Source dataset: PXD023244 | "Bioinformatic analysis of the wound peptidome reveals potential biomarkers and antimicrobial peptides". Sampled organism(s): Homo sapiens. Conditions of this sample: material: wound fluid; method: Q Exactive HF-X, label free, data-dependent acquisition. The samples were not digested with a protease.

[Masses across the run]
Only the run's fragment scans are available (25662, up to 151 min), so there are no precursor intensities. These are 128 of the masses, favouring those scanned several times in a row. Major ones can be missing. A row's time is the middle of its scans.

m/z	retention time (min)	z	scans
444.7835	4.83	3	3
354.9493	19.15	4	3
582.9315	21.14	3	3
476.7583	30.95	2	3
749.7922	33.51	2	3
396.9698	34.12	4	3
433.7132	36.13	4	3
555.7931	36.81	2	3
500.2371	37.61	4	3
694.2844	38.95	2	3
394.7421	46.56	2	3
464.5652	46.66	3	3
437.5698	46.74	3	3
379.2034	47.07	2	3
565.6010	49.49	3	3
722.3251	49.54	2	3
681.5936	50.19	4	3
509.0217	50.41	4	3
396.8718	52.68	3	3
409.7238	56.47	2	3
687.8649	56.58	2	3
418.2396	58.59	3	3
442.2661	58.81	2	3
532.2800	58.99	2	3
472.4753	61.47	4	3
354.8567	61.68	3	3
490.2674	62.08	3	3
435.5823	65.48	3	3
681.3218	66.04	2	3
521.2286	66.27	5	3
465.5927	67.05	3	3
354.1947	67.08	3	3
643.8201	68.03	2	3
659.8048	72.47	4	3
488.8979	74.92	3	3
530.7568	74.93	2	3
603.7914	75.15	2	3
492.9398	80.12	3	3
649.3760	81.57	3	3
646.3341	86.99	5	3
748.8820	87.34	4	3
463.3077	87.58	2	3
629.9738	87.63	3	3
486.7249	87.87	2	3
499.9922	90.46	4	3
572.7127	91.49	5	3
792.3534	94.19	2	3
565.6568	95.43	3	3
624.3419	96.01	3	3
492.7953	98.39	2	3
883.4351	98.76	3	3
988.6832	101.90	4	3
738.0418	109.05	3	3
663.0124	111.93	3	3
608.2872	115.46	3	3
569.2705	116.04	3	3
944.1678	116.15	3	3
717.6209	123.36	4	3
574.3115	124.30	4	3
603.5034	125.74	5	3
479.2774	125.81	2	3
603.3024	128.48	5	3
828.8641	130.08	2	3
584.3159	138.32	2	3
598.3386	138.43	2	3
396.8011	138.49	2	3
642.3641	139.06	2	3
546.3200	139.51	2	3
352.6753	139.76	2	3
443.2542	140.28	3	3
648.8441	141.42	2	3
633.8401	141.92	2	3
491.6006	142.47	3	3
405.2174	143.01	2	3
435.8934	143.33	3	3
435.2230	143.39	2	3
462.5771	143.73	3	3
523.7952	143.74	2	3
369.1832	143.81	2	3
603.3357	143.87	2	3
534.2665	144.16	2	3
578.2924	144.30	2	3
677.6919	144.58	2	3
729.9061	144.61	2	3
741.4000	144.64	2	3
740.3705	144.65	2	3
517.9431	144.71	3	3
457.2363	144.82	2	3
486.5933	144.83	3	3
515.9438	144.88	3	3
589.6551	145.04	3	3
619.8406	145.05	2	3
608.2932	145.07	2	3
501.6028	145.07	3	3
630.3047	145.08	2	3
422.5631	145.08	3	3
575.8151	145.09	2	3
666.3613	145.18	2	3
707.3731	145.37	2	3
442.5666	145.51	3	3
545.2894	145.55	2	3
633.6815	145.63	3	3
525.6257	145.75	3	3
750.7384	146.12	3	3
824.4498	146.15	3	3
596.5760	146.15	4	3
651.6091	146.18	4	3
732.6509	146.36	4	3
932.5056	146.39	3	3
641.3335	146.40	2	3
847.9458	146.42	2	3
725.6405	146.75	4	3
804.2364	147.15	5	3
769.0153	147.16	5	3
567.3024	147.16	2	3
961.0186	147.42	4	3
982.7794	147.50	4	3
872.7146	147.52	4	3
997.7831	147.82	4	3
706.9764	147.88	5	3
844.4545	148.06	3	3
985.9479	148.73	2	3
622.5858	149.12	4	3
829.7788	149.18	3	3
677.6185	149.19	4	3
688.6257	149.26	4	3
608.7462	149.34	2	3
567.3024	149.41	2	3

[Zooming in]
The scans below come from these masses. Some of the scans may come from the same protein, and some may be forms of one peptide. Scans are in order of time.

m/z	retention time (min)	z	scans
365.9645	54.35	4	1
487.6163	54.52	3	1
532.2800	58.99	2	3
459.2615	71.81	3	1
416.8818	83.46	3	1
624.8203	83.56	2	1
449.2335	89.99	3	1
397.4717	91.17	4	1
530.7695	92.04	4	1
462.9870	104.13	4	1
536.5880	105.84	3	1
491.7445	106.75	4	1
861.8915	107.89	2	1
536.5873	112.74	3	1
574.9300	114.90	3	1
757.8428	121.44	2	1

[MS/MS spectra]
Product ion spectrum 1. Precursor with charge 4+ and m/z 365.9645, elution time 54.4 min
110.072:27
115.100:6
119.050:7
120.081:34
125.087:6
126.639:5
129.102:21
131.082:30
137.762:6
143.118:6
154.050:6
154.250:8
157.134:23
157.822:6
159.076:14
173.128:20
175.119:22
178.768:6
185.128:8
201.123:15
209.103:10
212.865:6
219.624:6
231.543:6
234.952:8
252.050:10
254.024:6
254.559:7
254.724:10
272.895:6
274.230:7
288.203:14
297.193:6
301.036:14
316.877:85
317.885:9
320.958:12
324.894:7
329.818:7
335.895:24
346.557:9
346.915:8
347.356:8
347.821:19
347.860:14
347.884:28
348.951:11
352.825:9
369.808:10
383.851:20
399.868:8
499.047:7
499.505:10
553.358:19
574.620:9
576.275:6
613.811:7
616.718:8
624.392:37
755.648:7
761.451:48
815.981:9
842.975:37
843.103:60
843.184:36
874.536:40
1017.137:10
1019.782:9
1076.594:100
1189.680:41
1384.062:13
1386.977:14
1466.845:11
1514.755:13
Interpretation: LSALSDLHAHKLR
Certainty: almost certain, 99%
Protein: Hemoglobin subunit alpha (HBA1, P69905) (or a close relative)
What each peak is: 175.119 (y1+); 288.203 (y2+); 553.358 (y4+); 624.392 (y5+); 761.451 (y6+); 874.536 (y7+); 1076.594 (y9+); 1189.680 (y10+); 201.123 (b2+); 173.128 (a2+); 110.072 (immonium H)

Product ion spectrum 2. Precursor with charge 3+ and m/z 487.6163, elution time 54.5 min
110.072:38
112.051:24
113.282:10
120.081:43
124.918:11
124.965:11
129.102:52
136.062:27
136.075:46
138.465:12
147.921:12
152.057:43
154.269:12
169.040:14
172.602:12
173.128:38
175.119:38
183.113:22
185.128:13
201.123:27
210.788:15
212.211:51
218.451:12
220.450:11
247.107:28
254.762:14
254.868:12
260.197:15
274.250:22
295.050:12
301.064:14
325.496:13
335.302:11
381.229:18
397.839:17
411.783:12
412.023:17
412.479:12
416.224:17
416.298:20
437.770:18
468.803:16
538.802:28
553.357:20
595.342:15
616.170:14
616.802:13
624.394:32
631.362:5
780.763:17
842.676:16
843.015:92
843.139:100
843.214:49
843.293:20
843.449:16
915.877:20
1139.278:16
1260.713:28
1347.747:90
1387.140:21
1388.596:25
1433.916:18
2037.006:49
Same neutral mass as scan 1, at another charge and at about the same time. The peaks in common include scan 1's b2+, y1+, y4+ and y5+.
Interpretation: LSALSDLHAHKLR
Certainty: almost certain, 99%
Protein: Hemoglobin subunit alpha (HBA1, P69905) (or a close relative)
What each peak is: 175.119 (y1+); 416.298 (y3+); 553.357 (y4+); 624.394 (y5+); 381.229 (y6++); 437.770 (y7++); 538.802 (y9++); 595.342 (y10++); 1260.713 (y11+); 1347.747 (y12+); 201.123 (b2+); 183.113 (b2-H2O+); 173.128 (a2+); 110.072 (immonium H)

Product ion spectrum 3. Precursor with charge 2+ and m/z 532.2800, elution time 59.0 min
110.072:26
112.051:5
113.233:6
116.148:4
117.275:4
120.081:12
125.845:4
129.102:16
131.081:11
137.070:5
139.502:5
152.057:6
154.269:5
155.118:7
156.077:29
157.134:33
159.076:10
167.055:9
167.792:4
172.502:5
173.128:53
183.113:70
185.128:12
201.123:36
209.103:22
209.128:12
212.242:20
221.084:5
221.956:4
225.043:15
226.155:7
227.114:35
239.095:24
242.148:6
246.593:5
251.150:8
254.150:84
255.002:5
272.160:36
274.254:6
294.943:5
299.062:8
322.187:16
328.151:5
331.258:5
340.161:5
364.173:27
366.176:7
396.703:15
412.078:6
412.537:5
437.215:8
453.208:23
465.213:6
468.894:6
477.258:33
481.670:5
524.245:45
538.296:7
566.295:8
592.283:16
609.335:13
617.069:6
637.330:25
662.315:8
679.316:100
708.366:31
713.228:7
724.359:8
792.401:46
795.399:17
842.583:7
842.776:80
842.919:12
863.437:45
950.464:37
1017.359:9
Compared with scan 2, this peptide measures about 397.28 Da lighter. Shared peaks include scan 2's b2+. Moved by the same mass, divided by the ion's charge: that scan's y4+ to 156.077 (y1+ here), y5+ to 227.114 (y2+ here), y9++ to 340.161 (y6++ here), y10++ to 396.703 (y7++ here), y11+ to 863.437 (y8+ here).
Interpretation: LSALSDLHAH
Certainty: almost certain, 99%
Protein: Hemoglobin subunit alpha (HBA1, P69905) (or a close relative)
What each peak is: 156.077 (y1+); 227.114 (y2+); 364.173 (y3+); 477.258 (y4+); 592.283 (y5+); 679.316 (y6+); 340.161 (y6++); 792.401 (y7+); 396.703 (y7++); 863.437 (y8+); 950.464 (y9+); 201.123 (b2+); 272.160 (b3+); 209.103 (y2-H2O+); 183.113 (b2-H2O+); 254.150 (b3-H2O+); 173.128 (a2+); 131.081 (internal SA-CO); 157.134 (internal AL-CO); 159.076 (internal SA); 185.128 (internal AL); 251.150 (internal LH); 322.187 (internal LHA); 366.176 (internal DLH); 437.215 (internal DLHA); 453.208 (internal SDLH); 110.072 (immonium H)

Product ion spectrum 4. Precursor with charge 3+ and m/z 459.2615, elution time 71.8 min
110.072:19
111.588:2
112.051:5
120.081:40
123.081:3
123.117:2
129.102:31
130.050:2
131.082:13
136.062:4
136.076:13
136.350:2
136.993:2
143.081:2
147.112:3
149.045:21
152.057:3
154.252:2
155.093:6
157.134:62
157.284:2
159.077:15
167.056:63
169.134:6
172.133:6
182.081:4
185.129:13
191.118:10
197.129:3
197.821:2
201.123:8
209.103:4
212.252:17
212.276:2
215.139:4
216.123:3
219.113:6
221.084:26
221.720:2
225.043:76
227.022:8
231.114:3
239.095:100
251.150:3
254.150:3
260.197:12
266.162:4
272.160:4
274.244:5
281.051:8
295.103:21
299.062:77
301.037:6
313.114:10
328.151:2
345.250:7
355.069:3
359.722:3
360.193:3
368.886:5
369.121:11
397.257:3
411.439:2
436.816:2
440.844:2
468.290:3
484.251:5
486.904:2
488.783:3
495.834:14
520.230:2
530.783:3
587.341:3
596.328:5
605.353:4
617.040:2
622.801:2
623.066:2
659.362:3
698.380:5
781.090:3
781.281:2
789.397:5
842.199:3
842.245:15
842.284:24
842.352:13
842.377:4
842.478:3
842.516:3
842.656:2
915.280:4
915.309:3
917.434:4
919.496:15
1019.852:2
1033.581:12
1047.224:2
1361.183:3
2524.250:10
Interpretation: ALSALSDLHAHKL
Certainty: highly likely, 90%
Protein: Hemoglobin subunit alpha (HBA1, P69905) (or a close relative)
What each peak is: 260.197 (y2+); 397.257 (y3+); 468.290 (y4+); 605.353 (y5+); 359.722 (y6++); 1033.581 (y9+); 596.328 (y11++); 185.129 (b2+); 272.160 (b3+); 254.150 (b3-H2O+); 157.134 (a2+); 110.072 (immonium H)

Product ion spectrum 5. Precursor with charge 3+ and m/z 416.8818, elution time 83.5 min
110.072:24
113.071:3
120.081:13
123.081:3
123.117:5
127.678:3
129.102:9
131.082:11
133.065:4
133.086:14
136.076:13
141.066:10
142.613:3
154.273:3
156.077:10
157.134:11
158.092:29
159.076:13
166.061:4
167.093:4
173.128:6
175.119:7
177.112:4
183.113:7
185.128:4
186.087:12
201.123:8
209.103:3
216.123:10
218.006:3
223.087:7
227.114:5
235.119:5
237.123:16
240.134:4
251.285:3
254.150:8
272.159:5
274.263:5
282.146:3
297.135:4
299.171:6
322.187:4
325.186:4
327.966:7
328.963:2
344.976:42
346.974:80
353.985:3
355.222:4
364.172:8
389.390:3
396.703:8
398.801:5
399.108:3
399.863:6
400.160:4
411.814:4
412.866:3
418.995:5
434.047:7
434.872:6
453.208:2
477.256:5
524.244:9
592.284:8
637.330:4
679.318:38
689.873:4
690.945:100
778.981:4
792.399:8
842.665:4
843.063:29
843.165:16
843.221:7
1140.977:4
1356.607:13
Relative to scan 3, this peptide measures about 185.08 Da heavier. Recurring here: that scan's y1+, y2+, y3+, y4+, y5+, y6+, y7+ and y7++.
Interpretation: NALSALSDLHAH
Certainty: almost certain, 99%
Protein: Hemoglobin subunit alpha (HBA1, P69905) (or a close relative)
What each peak is: 156.077 (y1+); 227.114 (y2+); 364.172 (y3+); 477.256 (y4+); 592.284 (y5+); 679.318 (y6+); 792.399 (y7+); 396.703 (y7++); 186.087 (b2+); 299.171 (b3+); 209.103 (y2-H2O+); 282.146 (b3-NH3+); 158.092 (a2+); 254.150 (internal ALS-H2O); 272.159 (internal ALS); 322.187 (internal LHA); 453.208 (internal SDLH); 110.072 (immonium H)

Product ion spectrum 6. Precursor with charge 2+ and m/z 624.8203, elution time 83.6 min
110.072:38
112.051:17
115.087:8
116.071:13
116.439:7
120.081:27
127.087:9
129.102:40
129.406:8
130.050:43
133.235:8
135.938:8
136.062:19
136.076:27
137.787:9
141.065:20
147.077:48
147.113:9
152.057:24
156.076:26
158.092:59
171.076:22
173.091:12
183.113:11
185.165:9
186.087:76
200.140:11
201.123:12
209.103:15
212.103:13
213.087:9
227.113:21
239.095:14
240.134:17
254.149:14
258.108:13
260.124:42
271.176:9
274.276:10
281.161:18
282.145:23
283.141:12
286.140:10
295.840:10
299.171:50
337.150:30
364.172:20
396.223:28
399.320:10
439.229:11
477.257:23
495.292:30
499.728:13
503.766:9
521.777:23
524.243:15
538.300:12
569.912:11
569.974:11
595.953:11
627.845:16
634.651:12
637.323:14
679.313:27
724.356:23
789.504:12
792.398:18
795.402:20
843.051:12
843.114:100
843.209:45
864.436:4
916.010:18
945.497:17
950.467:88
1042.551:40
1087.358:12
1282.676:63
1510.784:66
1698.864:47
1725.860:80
Same neutral mass as scan 5, in a different charge state and at about the same time. Recurring here: scan 5's b2+, b3+, y1+, y2+, y3+, y4+, y6+ and y7+.
Interpretation: NALSALSDLHAH
Certainty: almost certain, 99%
Protein: Hemoglobin subunit alpha (HBA1, P69905) (or a close relative)
What each peak is: 156.076 (y1+); 227.113 (y2+); 364.172 (y3+); 477.257 (y4+); 679.313 (y6+); 792.398 (y7+); 950.467 (y9+); 186.087 (b2+); 299.171 (b3+); 209.103 (y2-H2O+); 281.161 (b3-H2O+); 282.145 (b3-NH3+); 439.229 (b5-H2O+); 158.092 (a2+); 271.176 (a3+); 110.072 (immonium H)

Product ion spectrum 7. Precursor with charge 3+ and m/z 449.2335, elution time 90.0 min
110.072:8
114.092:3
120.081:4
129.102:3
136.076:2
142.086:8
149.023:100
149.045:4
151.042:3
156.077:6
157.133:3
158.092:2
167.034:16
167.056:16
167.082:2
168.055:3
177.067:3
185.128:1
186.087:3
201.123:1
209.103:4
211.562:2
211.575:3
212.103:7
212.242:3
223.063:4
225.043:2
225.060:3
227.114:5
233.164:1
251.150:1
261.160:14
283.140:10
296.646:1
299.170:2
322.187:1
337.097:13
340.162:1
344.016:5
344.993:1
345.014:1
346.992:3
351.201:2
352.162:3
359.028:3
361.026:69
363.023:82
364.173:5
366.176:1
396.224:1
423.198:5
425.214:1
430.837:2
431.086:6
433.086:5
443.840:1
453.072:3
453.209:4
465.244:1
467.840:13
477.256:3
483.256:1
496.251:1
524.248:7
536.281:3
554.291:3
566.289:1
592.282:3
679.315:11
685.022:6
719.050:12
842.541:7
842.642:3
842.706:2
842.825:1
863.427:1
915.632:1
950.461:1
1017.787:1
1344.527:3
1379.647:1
Against scan 6, the neutral mass is about 97.05 Da heavier. Recurring here: scan 6's y1+, y2+, y3+, y4+, y6+ and y9+. Moved by the same mass: scan 6's b2+ to 283.140 (b3+ here), b3+ to 396.224 (b4+ here).
Interpretation: PNALSALSDLHAH
Certainty: highly likely, 90%
Protein: Hemoglobin subunit alpha (HBA1, P69905) (or a close relative)
What each peak is: 156.077 (y1+); 227.114 (y2+); 364.173 (y3+); 477.256 (y4+); 592.282 (y5+); 296.646 (y5++); 679.315 (y6+); 340.162 (y6++); 950.461 (y9+); 212.103 (b2+); 283.140 (b3+); 396.224 (b4+); 483.256 (b5+); 554.291 (b6+); 209.103 (y2-H2O+); 465.244 (b5-H2O+); 536.281 (b6-H2O+); 110.072 (immonium H)

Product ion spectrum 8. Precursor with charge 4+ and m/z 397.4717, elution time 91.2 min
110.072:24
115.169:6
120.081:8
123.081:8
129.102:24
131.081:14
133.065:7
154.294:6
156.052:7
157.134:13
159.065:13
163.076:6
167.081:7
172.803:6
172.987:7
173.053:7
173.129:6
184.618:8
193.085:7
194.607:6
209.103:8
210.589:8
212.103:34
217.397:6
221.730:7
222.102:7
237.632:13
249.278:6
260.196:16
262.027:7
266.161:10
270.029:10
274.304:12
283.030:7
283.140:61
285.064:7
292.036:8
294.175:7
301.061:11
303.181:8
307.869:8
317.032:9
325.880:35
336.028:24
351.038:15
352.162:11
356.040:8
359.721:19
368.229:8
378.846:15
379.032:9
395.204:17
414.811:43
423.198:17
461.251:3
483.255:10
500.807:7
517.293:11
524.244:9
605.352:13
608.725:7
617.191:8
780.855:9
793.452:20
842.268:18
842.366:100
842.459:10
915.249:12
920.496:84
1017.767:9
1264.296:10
Against scan 4, this peptide measures about 211.10 Da heavier. Shared peaks include that scan's y2+, y5+ and y6++. Shifted by that mass: that scan's b3+ to 483.255 (b5+ here).
Interpretation: PNALSALSDLHAHKL
Certainty: almost certain, 99%
Protein: Hemoglobin subunit alpha (HBA1, P69905) (or a close relative)
What each peak is: 260.196 (y2+); 605.352 (y5+); 303.181 (y5++); 359.721 (y6++); 920.496 (y8+); 517.293 (y9++); 212.103 (b2+); 283.140 (b3+); 483.255 (b5+); 110.072 (immonium H)

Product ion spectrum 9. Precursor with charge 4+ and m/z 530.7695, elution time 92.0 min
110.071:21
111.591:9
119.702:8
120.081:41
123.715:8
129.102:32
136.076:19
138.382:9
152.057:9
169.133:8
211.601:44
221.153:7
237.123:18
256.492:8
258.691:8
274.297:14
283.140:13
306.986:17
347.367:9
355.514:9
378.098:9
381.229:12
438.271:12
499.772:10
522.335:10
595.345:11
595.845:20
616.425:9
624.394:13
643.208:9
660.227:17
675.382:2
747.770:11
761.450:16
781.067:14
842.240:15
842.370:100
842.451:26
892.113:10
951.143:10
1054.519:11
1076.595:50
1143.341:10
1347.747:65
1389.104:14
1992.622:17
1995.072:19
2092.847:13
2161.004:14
Relative to scan 1, this peptide measures about 659.22 Da heavier. Recurring here: scan 1's y5+, y6+ and y9+.
Interpretation: DDM(ox)PNALSALSDLHAHKLR
Certainty: highly likely, 90%
Protein: Hemoglobin subunit alpha (HBA1, P69905) (or a close relative)
What each peak is: 624.394 (y5+); 761.450 (y6+); 381.229 (y6++); 1076.595 (y9+); 595.345 (y10++); 1347.747 (y12+); 378.098 (b3+); 660.227 (b6+); 643.208 (b6-NH3+); 283.140 (internal PNA); 110.071 (immonium H)

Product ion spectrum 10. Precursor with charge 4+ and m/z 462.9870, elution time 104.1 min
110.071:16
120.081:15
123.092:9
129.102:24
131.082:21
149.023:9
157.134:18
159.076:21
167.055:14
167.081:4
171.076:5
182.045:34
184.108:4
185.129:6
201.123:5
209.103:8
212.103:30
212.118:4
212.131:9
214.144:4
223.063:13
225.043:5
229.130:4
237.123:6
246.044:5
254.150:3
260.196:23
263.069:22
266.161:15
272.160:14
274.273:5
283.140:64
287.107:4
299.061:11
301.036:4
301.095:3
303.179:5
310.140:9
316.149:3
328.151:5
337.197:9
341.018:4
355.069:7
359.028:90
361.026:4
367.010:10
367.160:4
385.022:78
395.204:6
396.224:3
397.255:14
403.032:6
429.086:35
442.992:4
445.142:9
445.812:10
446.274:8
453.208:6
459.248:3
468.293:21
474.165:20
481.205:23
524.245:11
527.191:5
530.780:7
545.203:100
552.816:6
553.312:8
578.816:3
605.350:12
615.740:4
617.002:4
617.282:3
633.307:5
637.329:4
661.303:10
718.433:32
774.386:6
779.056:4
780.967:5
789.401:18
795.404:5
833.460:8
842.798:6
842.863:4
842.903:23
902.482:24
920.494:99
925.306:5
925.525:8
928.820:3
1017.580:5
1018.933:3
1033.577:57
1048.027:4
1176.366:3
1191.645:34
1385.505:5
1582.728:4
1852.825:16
Relative to scan 8, the neutral mass is about 262.06 Da heavier. Recurring here: that scan's y2+, y5+, y5++ and y8+. Shifted by that mass: scan 8's b2+ to 474.165 (b4+ here), b3+ to 545.203 (b5+ here).
Interpretation: DM(ox)PNALSALSDLHAHKL
Certainty: almost certain, 99%
Protein: Hemoglobin subunit alpha (HBA1, P69905) (or a close relative)
What each peak is: 260.196 (y2+); 397.255 (y3+); 468.293 (y4+); 605.350 (y5+); 303.179 (y5++); 718.433 (y6+); 833.460 (y7+); 920.494 (y8+); 1033.577 (y9+); 552.816 (y10++); 1191.645 (y11+); 263.069 (b2+); 474.165 (b4+); 545.203 (b5+); 902.482 (y8-H2O+); 481.205 (b5-CH4SO+); 527.191 (b5-H2O+); 254.150 (internal ALS-H2O); 272.160 (internal ALS); 283.140 (internal PNA); 316.149 (internal LSD); 337.197 (internal AHK); 396.224 (internal PNAL); 453.208 (internal SDLH); 459.248 (internal LHAH); 110.071 (immonium H)

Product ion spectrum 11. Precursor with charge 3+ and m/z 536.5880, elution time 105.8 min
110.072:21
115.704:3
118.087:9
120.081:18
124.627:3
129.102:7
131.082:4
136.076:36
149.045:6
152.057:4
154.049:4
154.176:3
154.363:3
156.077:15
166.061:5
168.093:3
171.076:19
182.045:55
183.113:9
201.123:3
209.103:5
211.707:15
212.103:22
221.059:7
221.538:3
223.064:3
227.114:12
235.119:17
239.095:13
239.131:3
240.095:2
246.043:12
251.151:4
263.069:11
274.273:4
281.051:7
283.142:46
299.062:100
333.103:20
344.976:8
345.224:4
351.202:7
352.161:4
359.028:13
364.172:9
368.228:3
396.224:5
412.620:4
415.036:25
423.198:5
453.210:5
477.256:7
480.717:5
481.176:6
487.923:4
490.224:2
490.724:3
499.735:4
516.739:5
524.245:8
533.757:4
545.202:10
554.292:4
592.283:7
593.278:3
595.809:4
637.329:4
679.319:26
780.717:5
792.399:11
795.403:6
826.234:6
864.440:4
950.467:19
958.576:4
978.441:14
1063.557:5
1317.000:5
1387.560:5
Against scan 10, the neutral mass is about 241.18 Da lighter. The peaks in common include scan 10's b2+ and b5+. Moved by the same mass: that scan's y3+ to 156.077 (y1+ here), y4+ to 227.114 (y2+ here), y5+ to 364.172 (y3+ here), y6+ to 477.256 (y4+ here), y7+ to 592.283 (y5+ here).
Interpretation: DM(ox)PNALSALSDLHAH
Certainty: almost certain, 99%
Protein: Hemoglobin subunit alpha (HBA1, P69905) (or a close relative)
What each peak is: 156.077 (y1+); 227.114 (y2+); 364.172 (y3+); 477.256 (y4+); 239.131 (y4++); 592.283 (y5+); 679.319 (y6+); 792.399 (y7+); 950.467 (y9+); 1063.557 (y10+); 263.069 (b2+); 545.202 (b5+); 209.103 (y2-H2O+); 110.072 (immonium H)

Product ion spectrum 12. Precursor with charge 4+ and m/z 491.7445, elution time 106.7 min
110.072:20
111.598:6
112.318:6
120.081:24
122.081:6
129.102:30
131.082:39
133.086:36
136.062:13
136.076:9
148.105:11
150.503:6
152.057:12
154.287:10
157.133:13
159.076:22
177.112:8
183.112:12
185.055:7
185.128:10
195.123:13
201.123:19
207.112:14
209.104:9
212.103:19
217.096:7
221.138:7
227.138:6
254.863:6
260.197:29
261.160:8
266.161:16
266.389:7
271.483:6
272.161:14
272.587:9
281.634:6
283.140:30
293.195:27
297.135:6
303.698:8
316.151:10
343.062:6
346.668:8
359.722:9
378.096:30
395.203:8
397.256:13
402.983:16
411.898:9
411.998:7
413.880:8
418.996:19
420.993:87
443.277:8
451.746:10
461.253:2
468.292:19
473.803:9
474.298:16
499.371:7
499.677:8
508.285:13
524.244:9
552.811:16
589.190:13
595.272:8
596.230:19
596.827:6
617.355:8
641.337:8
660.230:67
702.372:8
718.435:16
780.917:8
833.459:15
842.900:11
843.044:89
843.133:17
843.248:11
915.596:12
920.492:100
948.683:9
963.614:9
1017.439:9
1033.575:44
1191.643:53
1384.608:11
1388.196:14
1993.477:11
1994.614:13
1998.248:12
Against scan 10, the neutral mass is about 115.03 Da heavier. Recurring here: that scan's y3+, y4+, y6+, y7+, y8+, y9+, y10++ and y11+. Shifted by that mass: that scan's b2+ to 378.096 (b3+ here), b4+ to 589.190 (b5+ here), b5+ to 660.230 (b6+ here).
Interpretation: DDM(ox)PNALSALSDLHAHKL
Certainty: almost certain, 99%
Protein: Hemoglobin subunit alpha (HBA1, P69905) (or a close relative)
What each peak is: 260.197 (y2+); 397.256 (y3+); 468.292 (y4+); 718.435 (y6+); 359.722 (y6++); 833.459 (y7+); 920.492 (y8+); 1033.575 (y9+); 552.811 (y10++); 1191.643 (y11+); 378.096 (b3+); 589.190 (b5+); 660.230 (b6+); 451.746 (y8-H2O++); 508.285 (y9-H2O++); 596.230 (b6-CH4SO+); 272.161 (internal ALS); 283.140 (internal PNA); 316.151 (internal LSD); 110.072 (immonium H)

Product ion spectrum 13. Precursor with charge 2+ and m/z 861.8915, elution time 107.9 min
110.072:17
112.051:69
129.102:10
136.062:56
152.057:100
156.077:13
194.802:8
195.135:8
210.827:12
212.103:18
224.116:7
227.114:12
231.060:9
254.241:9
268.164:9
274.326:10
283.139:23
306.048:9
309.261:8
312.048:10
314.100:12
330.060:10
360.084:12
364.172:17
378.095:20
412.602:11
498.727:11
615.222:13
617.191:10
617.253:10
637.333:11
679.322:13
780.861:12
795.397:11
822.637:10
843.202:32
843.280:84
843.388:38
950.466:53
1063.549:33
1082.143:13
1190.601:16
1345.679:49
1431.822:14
Against scan 11, this peptide measures about 115.03 Da heavier. Shared peaks include that scan's y1+, y2+, y3+, y9+ and y10+. Moved by the same mass: that scan's b2+ to 378.095 (b3+ here).
Interpretation: DDM(ox)PNALSALSDLHAH
Certainty: almost certain, 99%
Protein: Hemoglobin subunit alpha (HBA1, P69905) (or a close relative)
What each peak is: 156.077 (y1+); 227.114 (y2+); 364.172 (y3+); 950.466 (y9+); 1063.549 (y10+); 1345.679 (y13+); 231.060 (b2+); 378.095 (b3+); 314.100 (b3-CH4SO+); 360.084 (b3-H2O+); 283.139 (internal PNA); 110.072 (immonium H)

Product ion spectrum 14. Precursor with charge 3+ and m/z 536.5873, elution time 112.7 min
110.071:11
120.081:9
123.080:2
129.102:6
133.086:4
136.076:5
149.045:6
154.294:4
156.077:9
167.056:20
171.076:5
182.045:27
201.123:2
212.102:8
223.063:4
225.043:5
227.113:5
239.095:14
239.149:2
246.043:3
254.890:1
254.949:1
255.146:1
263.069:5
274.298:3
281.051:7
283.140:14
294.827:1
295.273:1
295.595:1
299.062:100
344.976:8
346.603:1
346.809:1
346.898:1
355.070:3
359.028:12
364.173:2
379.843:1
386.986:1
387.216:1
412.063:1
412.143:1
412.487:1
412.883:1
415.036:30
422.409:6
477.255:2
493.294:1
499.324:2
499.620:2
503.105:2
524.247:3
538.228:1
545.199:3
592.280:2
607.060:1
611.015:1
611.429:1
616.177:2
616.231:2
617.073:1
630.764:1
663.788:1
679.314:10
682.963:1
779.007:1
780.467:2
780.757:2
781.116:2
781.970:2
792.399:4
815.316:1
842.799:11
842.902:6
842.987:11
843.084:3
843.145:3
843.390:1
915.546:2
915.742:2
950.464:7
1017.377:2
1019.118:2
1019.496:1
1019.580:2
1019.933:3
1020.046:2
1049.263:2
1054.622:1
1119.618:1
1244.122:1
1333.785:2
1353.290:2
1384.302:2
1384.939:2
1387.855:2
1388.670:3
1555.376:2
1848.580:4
Same precursor as scan 11, but 7 min later. The peaks in common include that scan's y1+, y2+, y3+, y4+, y5+, y6+, y7+ and y9+.
Interpretation: DM(ox)PNALSALSDLHAH
Certainty: highly likely, 90%
Protein: Hemoglobin subunit alpha (HBA1, P69905) (or a close relative)
What each peak is: 156.077 (y1+); 227.113 (y2+); 364.173 (y3+); 477.255 (y4+); 592.280 (y5+); 679.314 (y6+); 792.399 (y7+); 950.464 (y9+); 263.069 (b2+); 545.199 (b5+); 1388.670 (b14-CH4SO+); 110.071 (immonium H)

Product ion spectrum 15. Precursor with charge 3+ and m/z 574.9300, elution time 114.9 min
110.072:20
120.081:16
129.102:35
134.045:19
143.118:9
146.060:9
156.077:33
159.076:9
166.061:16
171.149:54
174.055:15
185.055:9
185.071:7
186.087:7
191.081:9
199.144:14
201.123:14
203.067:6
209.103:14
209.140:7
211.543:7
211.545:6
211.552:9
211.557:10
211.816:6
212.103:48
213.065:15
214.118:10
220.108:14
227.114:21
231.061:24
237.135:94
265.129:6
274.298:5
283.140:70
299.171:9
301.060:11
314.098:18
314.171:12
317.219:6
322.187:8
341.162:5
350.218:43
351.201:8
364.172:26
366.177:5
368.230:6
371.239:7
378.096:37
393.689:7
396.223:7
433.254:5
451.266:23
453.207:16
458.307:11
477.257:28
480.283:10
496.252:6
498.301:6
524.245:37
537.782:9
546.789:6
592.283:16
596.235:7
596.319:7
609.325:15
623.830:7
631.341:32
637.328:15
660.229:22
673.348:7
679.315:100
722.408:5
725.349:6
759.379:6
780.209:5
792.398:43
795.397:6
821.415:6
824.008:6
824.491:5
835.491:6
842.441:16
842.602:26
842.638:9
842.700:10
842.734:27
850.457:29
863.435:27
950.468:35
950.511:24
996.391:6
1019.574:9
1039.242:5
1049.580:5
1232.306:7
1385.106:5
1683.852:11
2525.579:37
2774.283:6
The same neutral mass as scan 13, at another charge, but 7 min later. Shared peaks include scan 13's b2+, b3+, y1+, y2+, y3+ and y9+.
Interpretation: DDM(ox)PNALSALSDLHAH
Certainty: almost certain, 99%
Protein: Hemoglobin subunit alpha (HBA1, P69905) (or a close relative)
What each peak is: 156.077 (y1+); 227.114 (y2+); 364.172 (y3+); 477.257 (y4+); 592.283 (y5+); 679.315 (y6+); 792.398 (y7+); 863.435 (y8+); 950.468 (y9+); 673.348 (y13++); 231.061 (b2+); 378.096 (b3+); 660.229 (b6+); 209.103 (y2-H2O+); 314.098 (b3-CH4SO+); 596.235 (b6-CH4SO+); 203.067 (a2+); 283.140 (internal PNA); 299.171 (internal NAL); 322.187 (internal LHA); 366.177 (internal DLH); 396.223 (internal PNAL); 453.207 (internal SDLH); 110.072 (immonium H)

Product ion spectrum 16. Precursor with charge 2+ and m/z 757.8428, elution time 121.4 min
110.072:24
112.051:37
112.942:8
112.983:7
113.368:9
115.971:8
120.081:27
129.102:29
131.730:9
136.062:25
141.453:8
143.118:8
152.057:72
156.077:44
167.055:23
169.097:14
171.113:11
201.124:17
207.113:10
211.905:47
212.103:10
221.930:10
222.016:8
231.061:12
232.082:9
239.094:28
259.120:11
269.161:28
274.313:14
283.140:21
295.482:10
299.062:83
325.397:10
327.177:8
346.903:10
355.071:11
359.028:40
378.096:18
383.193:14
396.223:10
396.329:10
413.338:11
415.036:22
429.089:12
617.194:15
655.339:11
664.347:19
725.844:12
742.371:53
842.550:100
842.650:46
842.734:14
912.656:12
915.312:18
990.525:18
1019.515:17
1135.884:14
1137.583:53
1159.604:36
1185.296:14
Against scan 15, the neutral mass is about 208.10 Da lighter. Shared peaks include that scan's b2+, b3+ and y1+. Moved by the same mass: that scan's y4+ to 269.161 (y2+ here), y8+ to 655.339 (y6+ here), y9+ to 742.371 (y7+ here).
Interpretation: DDM(ox)PNALSALSDLH
Certainty: highly likely, 90%
Protein: Hemoglobin subunit alpha (HBA1, P69905) (or a close relative)
What each peak is: 156.077 (y1+); 269.161 (y2+); 655.339 (y6+); 742.371 (y7+); 1137.583 (y11+); 231.061 (b2+); 378.096 (b3+); 725.844 (parent-CH4SO++); 110.072 (immonium H)

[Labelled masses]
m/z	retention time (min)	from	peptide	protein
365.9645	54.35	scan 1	LSALSDLHAHKLR	HBA1 (or a close relative)
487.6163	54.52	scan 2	LSALSDLHAHKLR	HBA1 (or a close relative)
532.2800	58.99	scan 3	LSALSDLHAH	HBA1 (or a close relative)
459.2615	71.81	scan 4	ALSALSDLHAHKL	HBA1 (or a close relative)
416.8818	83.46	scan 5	NALSALSDLHAH	HBA1 (or a close relative)
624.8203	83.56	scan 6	NALSALSDLHAH	HBA1 (or a close relative)
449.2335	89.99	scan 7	PNALSALSDLHAH	HBA1 (or a close relative)
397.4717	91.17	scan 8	PNALSALSDLHAHKL	HBA1 (or a close relative)
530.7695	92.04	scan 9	DDM(ox)PNALSALSDLHAHKLR	HBA1 (or a close relative)
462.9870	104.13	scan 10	DM(ox)PNALSALSDLHAHKL	HBA1 (or a close relative)
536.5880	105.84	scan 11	DM(ox)PNALSALSDLHAH	HBA1 (or a close relative)
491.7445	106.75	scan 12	DDM(ox)PNALSALSDLHAHKL	HBA1 (or a close relative)
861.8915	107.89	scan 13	DDM(ox)PNALSALSDLHAH	HBA1 (or a close relative)
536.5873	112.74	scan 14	DM(ox)PNALSALSDLHAH	HBA1 (or a close relative)
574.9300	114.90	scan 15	DDM(ox)PNALSALSDLHAH	HBA1 (or a close relative)
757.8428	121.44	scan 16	DDM(ox)PNALSALSDLH	HBA1 (or a close relative)

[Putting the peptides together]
- Scans 1, 2, 3, 4, 5, 6, 7, 8, 9, 10, 11, 12, 13, 14, 15 and 16: 12 peptides of Hemoglobin subunit alpha (HBA1, P69905). These scans cover residues 75-93 of its 142 residues.